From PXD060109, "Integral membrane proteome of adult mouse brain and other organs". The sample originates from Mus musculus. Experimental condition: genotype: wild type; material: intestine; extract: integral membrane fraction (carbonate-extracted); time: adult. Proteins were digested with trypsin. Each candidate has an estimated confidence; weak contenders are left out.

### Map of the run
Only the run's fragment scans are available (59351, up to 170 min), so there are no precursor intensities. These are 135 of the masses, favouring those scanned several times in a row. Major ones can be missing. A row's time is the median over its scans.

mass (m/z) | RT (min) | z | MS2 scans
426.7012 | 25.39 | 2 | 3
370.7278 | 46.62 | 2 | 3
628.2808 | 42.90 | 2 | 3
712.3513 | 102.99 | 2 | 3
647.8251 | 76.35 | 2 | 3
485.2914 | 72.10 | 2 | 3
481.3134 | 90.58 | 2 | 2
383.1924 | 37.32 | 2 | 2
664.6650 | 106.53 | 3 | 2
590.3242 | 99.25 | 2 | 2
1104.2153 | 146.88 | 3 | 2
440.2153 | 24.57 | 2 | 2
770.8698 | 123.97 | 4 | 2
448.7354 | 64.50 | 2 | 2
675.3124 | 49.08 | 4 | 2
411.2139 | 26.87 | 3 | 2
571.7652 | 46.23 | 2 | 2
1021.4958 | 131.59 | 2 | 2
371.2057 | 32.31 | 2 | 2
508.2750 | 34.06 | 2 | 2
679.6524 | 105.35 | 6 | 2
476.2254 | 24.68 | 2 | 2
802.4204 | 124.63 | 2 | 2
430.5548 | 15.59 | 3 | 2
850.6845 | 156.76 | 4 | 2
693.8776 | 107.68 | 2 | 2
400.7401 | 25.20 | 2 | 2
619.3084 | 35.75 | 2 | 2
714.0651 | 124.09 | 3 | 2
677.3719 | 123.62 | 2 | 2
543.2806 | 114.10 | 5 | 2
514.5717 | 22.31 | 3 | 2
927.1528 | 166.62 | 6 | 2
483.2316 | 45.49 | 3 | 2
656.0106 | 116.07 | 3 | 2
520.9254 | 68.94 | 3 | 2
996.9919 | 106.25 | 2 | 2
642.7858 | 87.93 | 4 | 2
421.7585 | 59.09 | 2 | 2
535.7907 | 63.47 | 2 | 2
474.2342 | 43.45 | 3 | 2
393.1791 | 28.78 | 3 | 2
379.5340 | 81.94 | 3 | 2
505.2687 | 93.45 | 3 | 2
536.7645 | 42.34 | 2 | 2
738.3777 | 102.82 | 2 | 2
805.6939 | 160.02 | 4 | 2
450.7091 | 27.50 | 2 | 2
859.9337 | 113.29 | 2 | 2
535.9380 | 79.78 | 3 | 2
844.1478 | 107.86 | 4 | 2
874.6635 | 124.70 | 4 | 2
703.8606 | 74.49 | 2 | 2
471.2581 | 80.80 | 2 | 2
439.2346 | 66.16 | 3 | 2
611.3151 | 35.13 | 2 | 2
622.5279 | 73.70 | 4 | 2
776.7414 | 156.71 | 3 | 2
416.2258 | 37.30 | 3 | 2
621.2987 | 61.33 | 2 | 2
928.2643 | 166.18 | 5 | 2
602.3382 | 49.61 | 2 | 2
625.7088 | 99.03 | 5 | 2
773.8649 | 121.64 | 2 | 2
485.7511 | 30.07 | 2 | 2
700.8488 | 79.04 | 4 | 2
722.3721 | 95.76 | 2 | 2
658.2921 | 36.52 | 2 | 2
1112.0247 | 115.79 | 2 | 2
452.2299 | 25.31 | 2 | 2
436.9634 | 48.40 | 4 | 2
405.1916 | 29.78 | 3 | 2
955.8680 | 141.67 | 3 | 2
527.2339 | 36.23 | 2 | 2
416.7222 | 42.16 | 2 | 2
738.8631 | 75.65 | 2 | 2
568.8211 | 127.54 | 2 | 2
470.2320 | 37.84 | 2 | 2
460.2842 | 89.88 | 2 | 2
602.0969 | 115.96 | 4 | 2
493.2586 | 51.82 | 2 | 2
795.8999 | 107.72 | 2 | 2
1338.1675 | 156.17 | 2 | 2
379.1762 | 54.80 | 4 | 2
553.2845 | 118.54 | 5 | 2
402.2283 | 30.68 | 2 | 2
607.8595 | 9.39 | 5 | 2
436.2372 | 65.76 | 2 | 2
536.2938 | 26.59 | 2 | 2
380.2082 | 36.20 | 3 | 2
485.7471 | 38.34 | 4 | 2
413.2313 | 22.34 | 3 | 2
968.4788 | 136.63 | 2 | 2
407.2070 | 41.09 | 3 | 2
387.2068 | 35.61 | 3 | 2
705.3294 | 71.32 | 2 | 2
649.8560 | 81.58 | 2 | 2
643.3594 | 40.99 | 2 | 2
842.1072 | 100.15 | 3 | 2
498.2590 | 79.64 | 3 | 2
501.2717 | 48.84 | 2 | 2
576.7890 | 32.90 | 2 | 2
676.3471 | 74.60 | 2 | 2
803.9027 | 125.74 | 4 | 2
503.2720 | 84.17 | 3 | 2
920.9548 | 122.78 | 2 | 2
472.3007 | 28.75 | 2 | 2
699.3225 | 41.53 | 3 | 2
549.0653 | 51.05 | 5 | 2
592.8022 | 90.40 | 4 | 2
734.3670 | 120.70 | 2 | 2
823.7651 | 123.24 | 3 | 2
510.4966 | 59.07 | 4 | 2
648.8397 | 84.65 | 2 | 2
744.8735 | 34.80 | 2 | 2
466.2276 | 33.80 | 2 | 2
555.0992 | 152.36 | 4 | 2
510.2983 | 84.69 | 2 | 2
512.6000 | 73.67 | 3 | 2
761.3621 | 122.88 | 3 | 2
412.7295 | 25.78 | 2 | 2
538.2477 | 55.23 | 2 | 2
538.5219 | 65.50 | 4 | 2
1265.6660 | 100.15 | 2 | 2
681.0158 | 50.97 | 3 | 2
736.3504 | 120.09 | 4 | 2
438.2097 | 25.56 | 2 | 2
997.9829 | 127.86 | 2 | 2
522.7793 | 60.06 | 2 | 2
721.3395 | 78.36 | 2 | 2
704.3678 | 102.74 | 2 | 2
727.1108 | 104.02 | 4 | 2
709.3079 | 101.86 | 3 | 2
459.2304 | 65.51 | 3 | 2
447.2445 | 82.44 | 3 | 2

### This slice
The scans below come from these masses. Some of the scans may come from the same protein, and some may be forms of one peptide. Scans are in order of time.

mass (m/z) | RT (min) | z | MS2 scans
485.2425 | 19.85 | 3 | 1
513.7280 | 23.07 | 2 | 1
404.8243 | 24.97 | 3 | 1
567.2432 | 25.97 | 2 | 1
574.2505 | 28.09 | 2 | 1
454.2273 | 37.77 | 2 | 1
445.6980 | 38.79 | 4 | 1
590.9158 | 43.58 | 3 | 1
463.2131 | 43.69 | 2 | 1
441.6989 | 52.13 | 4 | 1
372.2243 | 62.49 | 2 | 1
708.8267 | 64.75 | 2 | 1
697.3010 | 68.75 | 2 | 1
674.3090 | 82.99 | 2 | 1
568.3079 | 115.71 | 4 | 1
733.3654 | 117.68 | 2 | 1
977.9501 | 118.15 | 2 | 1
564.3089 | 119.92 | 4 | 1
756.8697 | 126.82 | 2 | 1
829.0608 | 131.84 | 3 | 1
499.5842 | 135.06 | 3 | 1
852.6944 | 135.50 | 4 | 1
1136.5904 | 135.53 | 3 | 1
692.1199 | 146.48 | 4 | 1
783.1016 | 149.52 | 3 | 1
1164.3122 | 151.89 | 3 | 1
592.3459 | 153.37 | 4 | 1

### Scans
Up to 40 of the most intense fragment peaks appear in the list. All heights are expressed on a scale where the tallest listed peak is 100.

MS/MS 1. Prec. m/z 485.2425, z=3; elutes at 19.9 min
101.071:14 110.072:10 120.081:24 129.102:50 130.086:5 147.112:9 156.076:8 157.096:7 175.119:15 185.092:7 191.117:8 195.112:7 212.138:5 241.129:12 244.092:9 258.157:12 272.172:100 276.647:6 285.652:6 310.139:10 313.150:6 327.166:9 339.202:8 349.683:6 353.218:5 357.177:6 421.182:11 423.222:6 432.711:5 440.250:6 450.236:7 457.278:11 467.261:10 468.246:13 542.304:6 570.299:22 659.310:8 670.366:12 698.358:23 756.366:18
Interpreted peaks: 101.071 (immonium Q), 157.096 (internal PS-28), 175.119 (y1), 185.092 (internal PS), 241.129 (b2-17), 258.157 (b2), 272.172 (y2), 276.647 (b5-18(2+)), 285.652 (b5(2+)), 313.150 (internal PSQ), 349.683 (b6(2+)), 542.304 (a5), 570.299 (b5), 659.310 (y6), 670.366 (a6), 698.358 (b6), 756.366 (y7)
Possible identities: {"TRPSQQPSQGDPR": "high, 99%"}

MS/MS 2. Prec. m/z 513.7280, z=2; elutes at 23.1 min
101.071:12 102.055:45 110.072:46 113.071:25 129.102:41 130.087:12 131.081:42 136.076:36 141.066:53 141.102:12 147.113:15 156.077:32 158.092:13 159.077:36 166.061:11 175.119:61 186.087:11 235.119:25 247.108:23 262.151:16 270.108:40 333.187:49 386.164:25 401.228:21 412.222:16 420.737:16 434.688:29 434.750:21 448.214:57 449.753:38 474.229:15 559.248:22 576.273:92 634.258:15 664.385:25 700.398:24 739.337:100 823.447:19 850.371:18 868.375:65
Interpreted peaks: 101.071 (immonium Q), 102.055 (immonium E), 131.081 (a2), 136.076 (immonium Y), 141.066 (b2-18), 158.092 (y1-17), 159.077 (b2), 175.119 (y1), 262.151 (y2), 270.108 (b3-18), 333.187 (y3), 448.214 (y4), 559.248 (y5-17), 576.273 (y5), 739.337 (y6), 850.371 (y7-18), 868.375 (y7)
Possible identities: {"GTEYQDASR": "high, 99%"}

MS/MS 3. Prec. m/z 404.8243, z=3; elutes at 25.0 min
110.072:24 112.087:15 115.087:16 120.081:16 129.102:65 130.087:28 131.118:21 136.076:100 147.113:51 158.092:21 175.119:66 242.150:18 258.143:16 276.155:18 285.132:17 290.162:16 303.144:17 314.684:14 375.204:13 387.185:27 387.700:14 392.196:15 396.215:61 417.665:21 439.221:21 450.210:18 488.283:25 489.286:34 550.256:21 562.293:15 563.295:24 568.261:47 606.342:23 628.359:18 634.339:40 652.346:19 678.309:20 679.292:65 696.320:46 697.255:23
Interpreted peaks: 110.072 (immonium H), 120.081 (immonium F), 129.102 (y1-18), 130.087 (y1-17), 147.113 (y1), 417.665 (y6(2+)), 697.255 (y5)
Possible identities: {"AC[+57.0215]FHC[+57.0215]ETC[+57.0215]K": "fairly high, 90%"}

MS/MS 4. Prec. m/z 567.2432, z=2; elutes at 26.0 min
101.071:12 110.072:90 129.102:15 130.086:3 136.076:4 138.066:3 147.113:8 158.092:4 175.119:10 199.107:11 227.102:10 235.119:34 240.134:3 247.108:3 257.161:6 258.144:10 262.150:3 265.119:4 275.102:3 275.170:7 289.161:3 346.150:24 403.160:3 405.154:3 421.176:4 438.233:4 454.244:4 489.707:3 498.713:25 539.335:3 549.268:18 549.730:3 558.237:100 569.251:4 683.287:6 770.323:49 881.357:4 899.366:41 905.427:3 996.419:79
Interpreted peaks: 110.072 (immonium H), 158.092 (y1-17), 175.119 (y1), 199.107 (internal PE-28), 227.102 (internal PE), 235.119 (b2), 262.150 (y2), 346.150 (b3-18), 405.154 (y3-17), 489.707 (y8-18(2+)), 498.713 (y8(2+)), 558.237 (precursor-18(2+)), 569.251 (y4), 683.287 (y5), 770.323 (y6), 881.357 (y7-18), 899.366 (y7), 996.419 (y8)
Possible identities: {"HPESNFC[+57.0215]SR": "high, 99%"}

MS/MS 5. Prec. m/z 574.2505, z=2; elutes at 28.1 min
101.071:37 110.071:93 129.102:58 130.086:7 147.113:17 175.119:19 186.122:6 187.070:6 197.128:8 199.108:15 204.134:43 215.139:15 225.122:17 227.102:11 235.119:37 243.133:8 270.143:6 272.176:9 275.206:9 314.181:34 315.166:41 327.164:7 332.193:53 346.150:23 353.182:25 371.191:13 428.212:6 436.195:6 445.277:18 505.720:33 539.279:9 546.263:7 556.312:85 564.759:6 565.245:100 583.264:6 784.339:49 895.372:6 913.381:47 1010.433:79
Compared with scan 4, the neutral mass is about 14.01 Da heavier. Shared peaks include that scan's b2 and y1. Moved by the same mass, divided by the ion's charge: that scan's y4 to 583.264, y6 to 784.339, y7 to 913.381, y8 to 1010.433, y8(2+) to 505.720.
Interpreted peaks: 110.071 (immonium H), 175.119 (y1), 199.108 (internal PE-28), 227.102 (internal PE), 235.119 (b2), 346.150 (b3-18), 436.195 (y3), 505.720 (y8(2+)), 583.264 (y4), 784.339 (y6), 895.372 (y7-18), 913.381 (y7), 1010.433 (y8)
Possible identities: {"HPESNFC[+71.0371]SR": "medium, 75%", "something unlisted": "very low, 25%"}

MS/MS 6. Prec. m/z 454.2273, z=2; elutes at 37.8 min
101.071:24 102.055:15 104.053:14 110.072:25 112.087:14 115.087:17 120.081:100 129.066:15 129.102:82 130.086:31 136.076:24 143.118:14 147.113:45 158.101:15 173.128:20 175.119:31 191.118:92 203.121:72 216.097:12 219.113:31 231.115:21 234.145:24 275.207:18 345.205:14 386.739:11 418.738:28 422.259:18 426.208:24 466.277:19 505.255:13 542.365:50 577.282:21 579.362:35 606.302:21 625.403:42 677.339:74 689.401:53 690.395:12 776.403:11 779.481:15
Interpreted peaks: 104.053 (immonium M), 112.087 (immonium R-17), 175.119 (y1), 203.121 (a2), 231.115 (b2), 505.255 (y4), 606.302 (y5), 677.339 (y6), 776.403 (y7)
Possible identities: {"MVATGVC[+71.0371]R": "medium, 70%", "something unlisted": "very low, 30%"}

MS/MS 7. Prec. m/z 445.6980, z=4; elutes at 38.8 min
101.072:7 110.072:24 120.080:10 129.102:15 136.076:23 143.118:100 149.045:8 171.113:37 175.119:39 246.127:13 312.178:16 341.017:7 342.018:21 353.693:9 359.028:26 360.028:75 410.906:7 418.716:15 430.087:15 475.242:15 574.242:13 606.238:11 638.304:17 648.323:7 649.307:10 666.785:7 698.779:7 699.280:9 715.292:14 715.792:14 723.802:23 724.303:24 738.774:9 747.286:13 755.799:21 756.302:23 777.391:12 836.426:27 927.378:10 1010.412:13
Interpreted peaks: 101.072 (immonium Q), 110.072 (immonium H), 136.076 (immonium Y), 143.118 (a2), 171.113 (b2), 175.119 (y1), 312.178 (y2), 475.242 (y3), 574.242 (y8-64(2+)), 606.238 (y8(2+)), 638.304 (y4), 666.785 (y10-64(2+)), 698.779 (y10(2+)), 699.280 (y10(2+) 13C), 723.802 (y11-64(2+)), 724.303 (y11-64(2+) 13C), 747.286 (y11-17(2+)), 755.799 (y11(2+)), 756.302 (y11(2+) 13C), 927.378 (y6), 1010.412 (y7-64)
Possible identities: {"VAVNGQHM[+15.9949]C[+57.0215]EYYHR": "high, 99%"}

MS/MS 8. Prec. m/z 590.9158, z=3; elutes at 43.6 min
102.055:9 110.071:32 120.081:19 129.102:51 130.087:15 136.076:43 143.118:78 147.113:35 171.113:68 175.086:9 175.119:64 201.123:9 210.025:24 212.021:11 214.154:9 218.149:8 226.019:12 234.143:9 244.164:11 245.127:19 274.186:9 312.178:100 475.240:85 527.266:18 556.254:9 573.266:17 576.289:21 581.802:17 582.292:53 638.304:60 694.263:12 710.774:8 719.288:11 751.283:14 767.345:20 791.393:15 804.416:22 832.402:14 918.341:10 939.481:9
Relative to scan 7, the neutral mass is about 9.04 Da lighter. Shared peaks include that scan's b2, y1, y2, y3 and y4. Moved by the same mass, divided by the ion's charge: scan 7's y6 to 918.341, y10(2+) to 694.263, y11(2+) to 751.283.
Interpreted peaks: 102.055 (immonium E), 110.071 (immonium H), 136.076 (immonium Y), 143.118 (a2), 171.113 (b2), 175.119 (y1), 312.178 (y2), 475.240 (y3), 638.304 (y4), 694.263 (y10(2+)), 719.288 (y11-64(2+)), 751.283 (y11(2+)), 767.345 (y5), 918.341 (y6)
Possible identities: {"VAVNGQHM[+15.9949]C[+47.9847]EYYHR": "fairly high, 85%", "something unlisted": "very low, 15%"}

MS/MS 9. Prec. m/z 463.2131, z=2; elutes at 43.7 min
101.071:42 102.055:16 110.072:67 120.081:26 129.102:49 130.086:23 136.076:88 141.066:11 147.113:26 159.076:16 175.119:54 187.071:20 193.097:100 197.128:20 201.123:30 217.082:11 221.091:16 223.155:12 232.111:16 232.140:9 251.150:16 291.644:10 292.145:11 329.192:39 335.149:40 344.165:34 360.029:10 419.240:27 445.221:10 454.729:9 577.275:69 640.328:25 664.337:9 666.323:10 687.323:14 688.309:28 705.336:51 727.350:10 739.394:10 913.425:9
Interpreted peaks: 101.071 (immonium Q), 102.055 (immonium E), 136.076 (immonium Y), 175.119 (y1), 193.097 (a2), 221.091 (b2), 335.149 (y2), 344.165 (y5-18(2+)), 577.275 (y4), 687.323 (y5-18), 688.309 (y5-17), 705.336 (y5)
Possible identities: {"GYQLEC[+57.0215]R": "medium, 65%", "something unlisted": "very low, 35%"}

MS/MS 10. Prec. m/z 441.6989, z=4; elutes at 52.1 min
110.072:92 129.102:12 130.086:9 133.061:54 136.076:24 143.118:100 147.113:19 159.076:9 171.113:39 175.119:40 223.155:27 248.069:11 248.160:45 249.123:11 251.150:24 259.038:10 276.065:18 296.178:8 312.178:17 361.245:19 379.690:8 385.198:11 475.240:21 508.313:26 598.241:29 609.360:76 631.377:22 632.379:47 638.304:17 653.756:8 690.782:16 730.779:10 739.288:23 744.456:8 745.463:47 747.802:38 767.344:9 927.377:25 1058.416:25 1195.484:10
Relative to scan 7, this peptide measures about 16.00 Da lighter. The peaks in common include scan 7's b2, y1, y2, y3, y4 and y6. Moved by the same mass, divided by the ion's charge: scan 7's y8(2+) to 598.241, y10(2+) to 690.782, y11(2+) to 747.802.
Interpreted peaks: 110.072 (immonium H), 136.076 (immonium Y), 143.118 (a2), 171.113 (b2), 175.119 (y1), 312.178 (y2), 475.240 (y3), 598.241 (y8(2+)), 638.304 (y4), 653.756 (y9-17(2+)), 690.782 (y10(2+)), 739.288 (y11-17(2+)), 747.802 (y11(2+)), 767.344 (y5), 927.377 (y6), 1058.416 (y7), 1195.484 (y8)
Possible identities: {"VAVNGQHMC[+57.0215]EYYHR": "high, 99%"}

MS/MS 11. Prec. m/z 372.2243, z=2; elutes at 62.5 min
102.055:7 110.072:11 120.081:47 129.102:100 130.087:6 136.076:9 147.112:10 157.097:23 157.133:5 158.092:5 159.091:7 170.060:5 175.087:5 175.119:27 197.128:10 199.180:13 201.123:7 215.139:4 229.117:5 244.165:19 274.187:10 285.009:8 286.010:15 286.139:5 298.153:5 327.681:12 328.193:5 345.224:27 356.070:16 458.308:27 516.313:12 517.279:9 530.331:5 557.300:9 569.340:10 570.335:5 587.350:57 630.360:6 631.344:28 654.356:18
Interpreted peaks: 102.055 (immonium E), 129.102 (a2), 157.097 (b2), 158.092 (y1-17), 175.119 (y1), 201.123 (internal VE-28), 229.117 (internal VE), 286.139 (b3), 328.193 (y3-17), 345.224 (y3), 458.308 (y4), 587.350 (y5)
Possible identities: {"GVELGLR": "fairly high, 90%"}

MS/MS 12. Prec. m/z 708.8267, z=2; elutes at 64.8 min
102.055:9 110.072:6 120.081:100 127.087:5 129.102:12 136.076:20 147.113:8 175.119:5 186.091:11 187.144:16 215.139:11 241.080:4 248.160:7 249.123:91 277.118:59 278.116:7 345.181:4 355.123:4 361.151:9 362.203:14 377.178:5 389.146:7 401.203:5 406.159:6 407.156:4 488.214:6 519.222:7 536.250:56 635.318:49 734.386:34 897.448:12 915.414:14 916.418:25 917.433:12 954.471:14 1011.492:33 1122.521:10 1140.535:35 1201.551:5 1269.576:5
Interpreted peaks: 102.055 (immonium E), 120.081 (immonium F), 129.102 (y1-18), 136.076 (immonium Y), 147.113 (y1), 248.160 (y2), 249.123 (a2), 277.118 (b2), 345.181 (y3-17), 362.203 (y3), 377.178 (internal GGYV), 406.159 (b3), 407.156 (internal EGGY), 519.222 (y4-17), 536.250 (y4), 635.318 (y5), 734.386 (y6), 897.448 (y7), 954.471 (y8), 1011.492 (y9), 1122.521 (y10-18), 1140.535 (y10), 1269.576 (y11)
Possible identities: {"FEEGGYVVC[+71.0371]NTK": "fairly high, 90%"}

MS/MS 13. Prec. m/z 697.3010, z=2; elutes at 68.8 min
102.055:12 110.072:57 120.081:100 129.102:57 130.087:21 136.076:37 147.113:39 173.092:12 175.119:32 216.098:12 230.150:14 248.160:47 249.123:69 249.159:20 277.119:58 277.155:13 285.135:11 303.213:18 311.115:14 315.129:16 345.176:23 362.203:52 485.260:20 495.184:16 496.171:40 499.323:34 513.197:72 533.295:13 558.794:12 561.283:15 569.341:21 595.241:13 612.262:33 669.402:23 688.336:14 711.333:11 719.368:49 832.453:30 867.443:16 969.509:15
Compared with scan 12, the neutral mass is about 23.05 Da lighter. Recurring here: scan 12's b2, y1, y2 and y3. Moved by the same mass: that scan's y4 to 513.197, y5 to 612.262, y6 to 711.333.
Interpreted peaks: 102.055 (immonium E), 120.081 (immonium F), 129.102 (y1-18), 130.087 (y1-17), 136.076 (immonium Y), 147.113 (y1), 216.098 (internal NT), 230.150 (y2-18), 248.160 (y2), 249.123 (a2), 277.119 (b2), 345.176 (y3-17), 362.203 (y3), 495.184 (y4-18), 496.171 (y4-17), 513.197 (y4), 595.241 (y5-17), 612.262 (y5), 711.333 (y6)
Possible identities: {"FEEGGYVVC[+47.9847]NTK": "fairly high, 90%"}

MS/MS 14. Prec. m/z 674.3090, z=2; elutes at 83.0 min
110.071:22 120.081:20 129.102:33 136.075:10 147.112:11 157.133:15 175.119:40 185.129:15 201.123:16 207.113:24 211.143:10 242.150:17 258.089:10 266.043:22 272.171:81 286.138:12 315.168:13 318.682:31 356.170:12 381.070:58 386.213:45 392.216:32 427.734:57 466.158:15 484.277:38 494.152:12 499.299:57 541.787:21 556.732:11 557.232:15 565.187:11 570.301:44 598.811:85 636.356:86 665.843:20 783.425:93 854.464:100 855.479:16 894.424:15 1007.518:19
Interpreted peaks: 110.071 (immonium H), 120.081 (immonium F), 157.133 (internal IA-28), 175.119 (y1), 185.129 (internal IA), 266.043 (b3), 272.171 (y2), 286.138 (internal GDI), 356.170 (internal AFH), 381.070 (b4), 386.213 (y3), 392.216 (y6(2+)), 427.734 (y7(2+)), 466.158 (a5), 484.277 (y8(2+)), 494.152 (b5), 499.299 (y4), 541.787 (y9(2+)), 565.187 (b6), 570.301 (y10(2+)), 598.811 (y11(2+)), 636.356 (y5), 783.425 (y6), 854.464 (y7)
Possible identities: {"C[+47.9847]GGDIAFHLNPR": "fairly high, 90%"}

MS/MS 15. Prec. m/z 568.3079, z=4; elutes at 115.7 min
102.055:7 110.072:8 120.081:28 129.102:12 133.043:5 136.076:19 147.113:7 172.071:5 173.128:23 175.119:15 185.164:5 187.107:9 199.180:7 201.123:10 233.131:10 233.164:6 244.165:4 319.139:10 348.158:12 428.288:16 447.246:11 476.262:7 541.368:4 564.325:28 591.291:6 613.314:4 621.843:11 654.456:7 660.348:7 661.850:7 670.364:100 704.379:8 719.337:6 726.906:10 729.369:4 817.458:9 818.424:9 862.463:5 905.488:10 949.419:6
Interpreted peaks: 110.072 (immonium H), 120.081 (immonium F), 172.071 (internal GN), 173.128 (a2), 175.119 (y1), 201.123 (b2), 348.158 (b3), 447.246 (y11(3+)), 476.262 (internal ATRF), 564.325 (y9(2+)), 621.843 (y10(2+)), 661.850 (y11-17(2+)), 670.364 (y11(2+)), 719.337 (b7), 726.906 (y12(2+)), 905.488 (y16(2+))
Possible identities: {"SIM[+15.9949]ISGNVLPDATRFHINLR": "fairly high, 90%"}

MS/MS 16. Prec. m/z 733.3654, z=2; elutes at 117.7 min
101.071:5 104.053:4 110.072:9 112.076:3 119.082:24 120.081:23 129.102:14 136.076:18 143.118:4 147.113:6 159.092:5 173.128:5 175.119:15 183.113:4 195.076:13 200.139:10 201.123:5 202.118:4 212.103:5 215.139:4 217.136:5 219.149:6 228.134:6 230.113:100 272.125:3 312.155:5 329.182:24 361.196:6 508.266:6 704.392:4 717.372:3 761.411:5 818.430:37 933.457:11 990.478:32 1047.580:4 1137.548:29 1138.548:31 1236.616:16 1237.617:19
Interpreted peaks: 101.071 (immonium Q), 120.081 (immonium F), 159.092 (immonium W), 175.119 (y1), 200.139 (internal QV-28), 202.118 (a2), 212.103 (b2-18), 228.134 (internal QV), 230.113 (b2), 312.155 (b3-17), 329.182 (b3), 361.196 (y2), 508.266 (y3), 704.392 (y5), 761.411 (y6), 818.430 (y7), 933.457 (y8), 990.478 (y9), 1137.548 (y10), 1138.548 (y10 13C), 1236.616 (y11), 1237.617 (y11 13C)
Possible identities: {"TQVFGN[+0.9840]GGPVFWR": "high, 99%"}

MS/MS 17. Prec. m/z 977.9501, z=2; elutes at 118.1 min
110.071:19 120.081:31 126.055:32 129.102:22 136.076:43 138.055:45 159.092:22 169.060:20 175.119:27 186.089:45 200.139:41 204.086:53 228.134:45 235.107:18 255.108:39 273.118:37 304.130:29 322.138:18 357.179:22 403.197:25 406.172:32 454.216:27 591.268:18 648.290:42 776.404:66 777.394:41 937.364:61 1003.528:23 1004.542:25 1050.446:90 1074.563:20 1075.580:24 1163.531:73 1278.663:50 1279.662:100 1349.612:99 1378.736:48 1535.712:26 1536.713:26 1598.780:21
Interpreted peaks: 110.071 (immonium H), 120.081 (immonium F), 129.102 (y1-18), 159.092 (immonium W), 169.060 (b2-17), 186.089 (b2), 235.107 (internal SF), 255.108 (b3-18), 273.118 (b3), 304.130 (internal SFS-18), 322.138 (internal SFS), 591.268 (y4), 648.290 (y5), 937.364 (y7), 1050.446 (y8), 1163.531 (y9), 1349.612 (y10), 1535.712 (y12), 1536.713 (y12 13C)
Possible identities: {"GQSFSVWIIC[+57.0215]EGHC[+57.0215]FK": "high, 99%"}

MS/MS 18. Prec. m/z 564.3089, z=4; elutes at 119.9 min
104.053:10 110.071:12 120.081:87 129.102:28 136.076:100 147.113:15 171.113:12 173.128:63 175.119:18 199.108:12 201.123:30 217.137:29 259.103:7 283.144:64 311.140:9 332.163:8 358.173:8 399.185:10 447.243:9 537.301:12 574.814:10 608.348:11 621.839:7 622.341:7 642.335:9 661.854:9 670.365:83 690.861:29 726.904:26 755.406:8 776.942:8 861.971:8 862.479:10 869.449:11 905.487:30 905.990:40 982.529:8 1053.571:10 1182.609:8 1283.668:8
Against scan 15, the neutral mass is about 16.00 Da lighter. Recurring here: that scan's b2, y1, y10(2+), y11(2+), y11(3+), y12(2+) and y16(2+). Moved by the same mass: scan 15's b3 to 332.163.
Interpreted peaks: 104.053 (immonium M), 110.071 (immonium H), 120.081 (immonium F), 173.128 (a2), 175.119 (y1), 201.123 (b2), 259.103 (internal SGN), 332.163 (b3), 358.173 (internal SGNV), 447.243 (y11(3+)), 621.839 (y10(2+)), 622.341 (y10(2+) 13C), 661.854 (y11-17(2+)), 670.365 (y11(2+)), 726.904 (y12(2+)), 861.971 (y15(2+)), 862.479 (y15(2+) 13C), 905.487 (y16(2+)), 905.990 (y16(2+) 13C)
Possible identities: {"SIMISGNVLPDATRFHINLR": "fairly high, 90%"}

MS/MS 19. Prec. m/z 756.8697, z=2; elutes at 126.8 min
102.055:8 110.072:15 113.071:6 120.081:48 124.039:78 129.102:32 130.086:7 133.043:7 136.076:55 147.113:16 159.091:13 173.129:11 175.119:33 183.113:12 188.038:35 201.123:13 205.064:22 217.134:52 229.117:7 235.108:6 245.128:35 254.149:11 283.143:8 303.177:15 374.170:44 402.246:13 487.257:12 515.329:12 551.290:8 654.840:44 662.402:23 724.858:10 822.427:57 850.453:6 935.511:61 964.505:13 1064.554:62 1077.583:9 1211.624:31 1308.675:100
Interpreted peaks: 102.055 (immonium E), 120.081 (immonium F), 133.043 (immonium C(cam)), 175.119 (y1), 205.064 (b2), 217.134 (internal PF-28), 245.128 (internal PF), 303.177 (y2), 374.170 (internal PFE), 402.246 (y3), 487.257 (internal PFEL), 515.329 (y4), 654.840 (y10(2+)), 662.402 (y5), 822.427 (y6), 935.511 (y7), 1064.554 (y8), 1211.624 (y9), 1308.675 (y10)
Possible identities: {"GM[+15.9949]PFELC[+57.0215]FLVQR": "high, 99%"}

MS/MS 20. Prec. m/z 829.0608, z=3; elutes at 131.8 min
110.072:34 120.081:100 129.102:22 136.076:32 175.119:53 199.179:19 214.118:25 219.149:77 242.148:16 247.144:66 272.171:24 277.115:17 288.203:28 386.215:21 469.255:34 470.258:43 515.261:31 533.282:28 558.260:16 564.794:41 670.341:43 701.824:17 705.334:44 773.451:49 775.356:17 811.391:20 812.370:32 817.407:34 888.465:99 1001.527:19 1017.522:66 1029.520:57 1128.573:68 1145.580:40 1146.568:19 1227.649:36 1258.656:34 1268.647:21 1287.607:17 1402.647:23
Interpreted peaks: 110.072 (immonium H), 120.081 (immonium F), 175.119 (y1), 214.118 (internal VN), 219.149 (a2), 247.144 (b2), 272.171 (y2), 386.215 (y3), 469.255 (internal IAFH), 533.282 (y4), 670.341 (y5), 701.824 (y12(2+)), 775.356 (y13(2+)), 817.407 (y6), 1001.527 (y8), 1287.607 (y11), 1402.647 (y12)
Possible identities: {"FVVNFQNSFN[+0.9840]GNDIAFHFNPR": "fairly high, 95%"}

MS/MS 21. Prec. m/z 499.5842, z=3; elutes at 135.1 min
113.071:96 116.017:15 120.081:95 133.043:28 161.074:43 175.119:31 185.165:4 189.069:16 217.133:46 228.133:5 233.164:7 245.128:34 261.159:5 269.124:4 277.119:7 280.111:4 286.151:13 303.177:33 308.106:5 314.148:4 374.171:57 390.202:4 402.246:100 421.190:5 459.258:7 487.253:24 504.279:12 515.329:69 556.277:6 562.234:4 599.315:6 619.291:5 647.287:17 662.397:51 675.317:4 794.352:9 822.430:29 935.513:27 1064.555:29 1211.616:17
Relative to scan 19, this peptide measures about 15.99 Da lighter. The peaks in common include that scan's y2, y3, y4, y5, y6, y7, y8 and y9. Moved by the same mass: that scan's b2 to 189.069.
Interpreted peaks: 120.081 (immonium F), 133.043 (immonium C(cam)), 161.074 (a2), 175.119 (y1), 189.069 (b2), 217.133 (internal PF-28), 228.133 (internal VQ), 233.164 (internal FL-28), 245.128 (internal PF), 261.159 (internal FL), 277.119 (internal FE), 280.111 (internal C[+57.0215]F-28), 286.151 (y2-17), 303.177 (y2), 308.106 (internal C[+57.0215]F), 374.171 (internal PFE), 390.202 (internal FEL), 402.246 (y3), 421.190 (internal LC[+57.0215]F), 487.253 (internal PFEL), 515.329 (y4), 562.234 (b5), 647.287 (internal PFELC[+57.0215]), 662.397 (y5), 675.317 (b6), 794.352 (internal PFELC[+57.0215]F), 822.430 (y6), 935.513 (y7), 1064.555 (y8), 1211.616 (y9)
Possible identities: {"GMPFELC[+57.0215]FLVQR": "high, 99%"}

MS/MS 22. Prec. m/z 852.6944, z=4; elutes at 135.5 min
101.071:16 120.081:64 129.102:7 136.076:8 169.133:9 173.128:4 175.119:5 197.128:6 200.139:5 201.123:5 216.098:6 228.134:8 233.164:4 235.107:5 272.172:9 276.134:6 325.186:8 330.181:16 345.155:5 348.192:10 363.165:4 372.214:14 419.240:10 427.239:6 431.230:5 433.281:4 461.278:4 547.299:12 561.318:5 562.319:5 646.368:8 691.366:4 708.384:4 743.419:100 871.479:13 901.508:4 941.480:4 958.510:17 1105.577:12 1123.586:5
Interpreted peaks: 101.071 (immonium Q), 120.081 (immonium F), 169.133 (internal PV-28), 173.128 (a2), 175.119 (y1), 197.128 (internal PV), 200.139 (internal VQ-28), 201.123 (b2), 216.098 (internal SQ), 228.134 (internal VQ), 235.107 (internal SF), 272.172 (y2), 276.134 (internal FQ), 325.186 (internal PVQ), 330.181 (b3-18), 345.155 (internal QFS-18), 348.192 (b3), 363.165 (internal QFS), 372.214 (y6(2+)), 419.240 (y3), 433.281 (a4), 461.278 (b4), 547.299 (y4), 561.318 (internal PVQHV), 562.319 (b5), 646.368 (y5), 708.384 (internal PVQHVF), 743.419 (y6), 871.479 (y7), 941.480 (y8-17), 958.510 (y8), 1105.577 (y9)
Possible identities: {"LSFITFQNSAAPVQHVFSTVQFSQPVQFPR": "fairly high, 90%"}

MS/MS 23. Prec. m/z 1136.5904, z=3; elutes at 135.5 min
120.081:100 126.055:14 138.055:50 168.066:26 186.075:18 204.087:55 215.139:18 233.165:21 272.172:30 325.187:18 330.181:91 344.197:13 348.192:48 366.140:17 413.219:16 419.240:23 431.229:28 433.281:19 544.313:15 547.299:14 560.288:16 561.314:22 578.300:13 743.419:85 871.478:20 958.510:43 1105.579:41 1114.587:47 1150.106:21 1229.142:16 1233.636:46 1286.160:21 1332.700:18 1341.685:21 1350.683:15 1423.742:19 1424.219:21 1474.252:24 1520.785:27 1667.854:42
Same neutral mass as scan 22, at another charge and at about the same time. Recurring here: that scan's b3, y2, y3, y4, y6, y7, y8 and y9.
Interpreted peaks: 120.081 (immonium F), 215.139 (internal IT), 272.172 (y2), 325.187 (internal PVQ), 330.181 (b3-18), 348.192 (b3), 419.240 (y3), 544.313 (b5-18), 547.299 (y4), 561.314 (internal PVQHV), 743.419 (y6), 871.478 (y7), 958.510 (y8), 1105.579 (y9), 1114.587 (y19(2+)), 1150.106 (y20(2+)), 1229.142 (y22(2+)), 1233.636 (y10), 1286.160 (y23(2+)), 1332.700 (y11), 1341.685 (y24-17(2+)), 1474.252 (y26(2+)), 1520.785 (y13), 1667.854 (y14)
Possible identities: {"LSFITFQNSAAPVQHVFSTVQFSQPVQFPR": "high, 99%"}

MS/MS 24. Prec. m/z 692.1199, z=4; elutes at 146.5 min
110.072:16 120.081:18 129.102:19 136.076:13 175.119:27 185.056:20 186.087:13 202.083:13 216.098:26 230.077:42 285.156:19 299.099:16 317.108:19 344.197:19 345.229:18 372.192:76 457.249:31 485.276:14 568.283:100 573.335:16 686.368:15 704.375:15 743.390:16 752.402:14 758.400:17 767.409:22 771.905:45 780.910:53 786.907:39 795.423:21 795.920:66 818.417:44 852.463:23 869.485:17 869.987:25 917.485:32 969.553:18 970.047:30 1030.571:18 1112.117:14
Interpreted peaks: 110.072 (immonium H), 175.119 (y1), 202.083 (a2), 230.077 (b2), 285.156 (internal VNA), 299.099 (b3-18), 317.108 (b3), 573.335 (y5), 686.368 (y6-18), 704.375 (y6), 818.417 (y7), 869.485 (y15(2+)), 869.987 (y15(2+) 13C), 917.485 (y8), 969.553 (y17(2+)), 970.047 (y17(2+) 13C), 1030.571 (y9)
Possible identities: {"DNSQVNAVTVHTLLDKLVNMLDAVR": "fairly high, 90%"}

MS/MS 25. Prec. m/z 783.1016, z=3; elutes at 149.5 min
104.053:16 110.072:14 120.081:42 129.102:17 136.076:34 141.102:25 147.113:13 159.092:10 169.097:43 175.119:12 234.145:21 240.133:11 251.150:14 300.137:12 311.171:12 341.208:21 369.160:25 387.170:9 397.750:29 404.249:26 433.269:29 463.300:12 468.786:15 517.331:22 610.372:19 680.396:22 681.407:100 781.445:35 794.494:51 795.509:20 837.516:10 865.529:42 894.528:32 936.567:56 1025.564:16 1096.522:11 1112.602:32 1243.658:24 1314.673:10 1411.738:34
Interpreted peaks: 104.053 (immonium M), 110.072 (immonium H), 120.081 (immonium F), 129.102 (y1-18), 136.076 (immonium Y), 141.102 (internal AP-28), 147.113 (y1), 169.097 (internal AP), 234.145 (y2), 240.133 (internal AAP), 251.150 (b2), 300.137 (internal PAM), 311.171 (internal AAPA), 341.208 (b6(2+)), 387.170 (internal PAMS), 397.750 (b7(2+)), 404.249 (y4), 433.269 (b8(2+)), 463.300 (b4), 468.786 (b9(2+)), 517.331 (y5), 610.372 (b5), 680.396 (y6), 681.407 (b6), 781.445 (y7), 794.494 (b7), 865.529 (b8), 894.528 (y8), 936.567 (b9), 1025.564 (y9), 1112.602 (y10), 1314.673 (y12), 1411.738 (y13)
Possible identities: {"HLLVFALAAPAMSMLTYLGLSK": "high, 99%"}

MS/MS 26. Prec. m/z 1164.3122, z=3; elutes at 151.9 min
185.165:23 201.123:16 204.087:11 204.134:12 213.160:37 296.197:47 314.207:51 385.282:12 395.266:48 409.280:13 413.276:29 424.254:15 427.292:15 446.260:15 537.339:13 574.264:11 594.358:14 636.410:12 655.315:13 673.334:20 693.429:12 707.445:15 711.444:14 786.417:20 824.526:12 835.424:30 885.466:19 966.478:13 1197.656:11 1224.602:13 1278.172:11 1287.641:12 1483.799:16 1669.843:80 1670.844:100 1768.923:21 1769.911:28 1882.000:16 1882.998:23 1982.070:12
Interpreted peaks: 185.165 (a2), 201.123 (internal VT), 204.134 (y2), 213.160 (b2), 296.197 (b3-18), 314.207 (b3), 385.282 (a4), 395.266 (b4-18), 409.280 (internal VIVP), 413.276 (b4), 446.260 (y4), 636.410 (b7-18), 693.429 (b8-18), 711.444 (b8), 824.526 (b9), 835.424 (y15(2+)), 966.478 (y8), 1197.656 (y23(2+)), 1669.843 (y15), 1670.844 (y15 13C), 1768.923 (y16), 1882.000 (y17), 1882.998 (y17 13C)
Possible identities: {"LVTVLGAGLLC[+57.0215]GTALAVIVPEGVHALYEEVLEGK": "fairly high, 90%"}

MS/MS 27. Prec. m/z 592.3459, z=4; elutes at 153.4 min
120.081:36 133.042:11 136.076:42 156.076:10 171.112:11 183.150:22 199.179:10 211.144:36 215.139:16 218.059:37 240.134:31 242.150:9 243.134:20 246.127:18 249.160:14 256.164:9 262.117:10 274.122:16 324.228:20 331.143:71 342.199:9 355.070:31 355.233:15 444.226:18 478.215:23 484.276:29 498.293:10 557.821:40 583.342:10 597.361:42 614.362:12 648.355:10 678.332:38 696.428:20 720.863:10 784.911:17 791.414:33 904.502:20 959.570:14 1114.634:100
Interpreted peaks: 133.042 (immonium C(cam)), 156.076 (y1), 171.112 (internal VA), 183.150 (internal IP-28), 211.144 (internal IP), 215.139 (a2), 218.059 (internal GC[+57.0215]), 242.150 (internal VAA), 243.134 (b2), 246.127 (internal C[+57.0215]L-28), 256.164 (internal AAL), 274.122 (internal C[+57.0215]L), 324.228 (internal LIP), 331.143 (internal LGC[+57.0215]), 342.199 (b3), 355.233 (internal VAAL), 444.226 (internal LGC[+57.0215]L), 478.215 (y4), 484.276 (b5), 557.821 (y10(2+)), 597.361 (b6), 614.362 (y11(2+)), 678.332 (y6), 696.428 (b7), 791.414 (y7), 904.502 (y8), 1114.634 (y10)
Possible identities: {"LEVAALVLGC[+57.0215]LIPLILSIGHQH": "high, 99%"}

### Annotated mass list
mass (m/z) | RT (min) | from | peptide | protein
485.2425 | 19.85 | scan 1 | TRPSQQPSQGDPR | Slc30a10
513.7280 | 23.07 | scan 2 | GTEYQDASR | Slc30a10
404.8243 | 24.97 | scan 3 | AC[+57.0215]FHC[+57.0215]ETC[+57.0215]K | Lasp1
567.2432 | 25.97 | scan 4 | HPESNFC[+57.0215]SR | Adh1
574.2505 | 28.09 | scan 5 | HPESNFC[+71.0371]SR (uncertain) | Adh1, if the peptide is right
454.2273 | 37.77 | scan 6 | MVATGVC[+71.0371]R (uncertain) | Adh1, if the peptide is right
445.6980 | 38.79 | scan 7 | VAVNGQHM[+15.9949]C[+57.0215]EYYHR | Lgals9
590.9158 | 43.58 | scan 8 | VAVNGQHM[+15.9949]C[+47.9847]EYYHR | Lgals9
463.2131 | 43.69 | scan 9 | GYQLEC[+57.0215]R (uncertain) | Adcy6, if the peptide is right
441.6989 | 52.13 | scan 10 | VAVNGQHMC[+57.0215]EYYHR | Lgals9
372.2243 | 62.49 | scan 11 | GVELGLR | Adcy6
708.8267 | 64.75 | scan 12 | FEEGGYVVC[+71.0371]NTK | Lgals9
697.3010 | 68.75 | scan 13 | FEEGGYVVC[+47.9847]NTK | Lgals9
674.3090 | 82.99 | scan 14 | C[+47.9847]GGDIAFHLNPR | Lgals9
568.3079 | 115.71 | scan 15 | SIM[+15.9949]ISGNVLPDATRFHINLR | Lgals9
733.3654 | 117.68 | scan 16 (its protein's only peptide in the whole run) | TQVFGN[+0.9840]GGPVFWR | Nectin2 (or a close relative) (rests on one peptide)
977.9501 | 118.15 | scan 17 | GQSFSVWIIC[+57.0215]EGHC[+57.0215]FK | Lgals9
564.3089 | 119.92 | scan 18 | SIMISGNVLPDATRFHINLR | Lgals9
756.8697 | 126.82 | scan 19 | GM[+15.9949]PFELC[+57.0215]FLVQR | Lgals9
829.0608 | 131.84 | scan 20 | FVVNFQNSFN[+0.9840]GNDIAFHFNPR | Lgals9
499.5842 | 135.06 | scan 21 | GMPFELC[+57.0215]FLVQR | Lgals9
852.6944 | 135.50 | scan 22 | LSFITFQNSAAPVQHVFSTVQFSQPVQFPR | a variant or close relative of Lgals9
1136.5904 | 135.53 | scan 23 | LSFITFQNSAAPVQHVFSTVQFSQPVQFPR | a variant or close relative of Lgals9
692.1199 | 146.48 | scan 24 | DNSQVNAVTVHTLLDKLVNMLDAVR | Cavin2
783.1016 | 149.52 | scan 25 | HLLVFALAAPAMSMLTYLGLSK | Slc39a9
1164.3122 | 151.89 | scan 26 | LVTVLGAGLLC[+57.0215]GTALAVIVPEGVHALYEEVLEGK | Slc39a9
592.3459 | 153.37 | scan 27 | LEVAALVLGC[+57.0215]LIPLILSIGHQH | Slc39a9

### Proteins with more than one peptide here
- Scans 1 and 2: 2 peptides of Calcium/manganese antiporter SLC30A10 (Slc30a10, Q3UVU3). These scans cover residues 150-162 and 348-356 of its 470 residues.
- Scans 7, 8, 10, 12, 13, 14, 15, 17, 18, 19, 20, 21, 22 and 23: 8 peptides of Galectin-9 (Lgals9, O08573) or of its close relatives.
- Scans 25, 26 and 27: 3 peptides of Zinc transporter ZIP9 (Slc39a9, Q8BFU1). These scans cover residues 37-70, 211-232 and 287-308 of its 308 residues.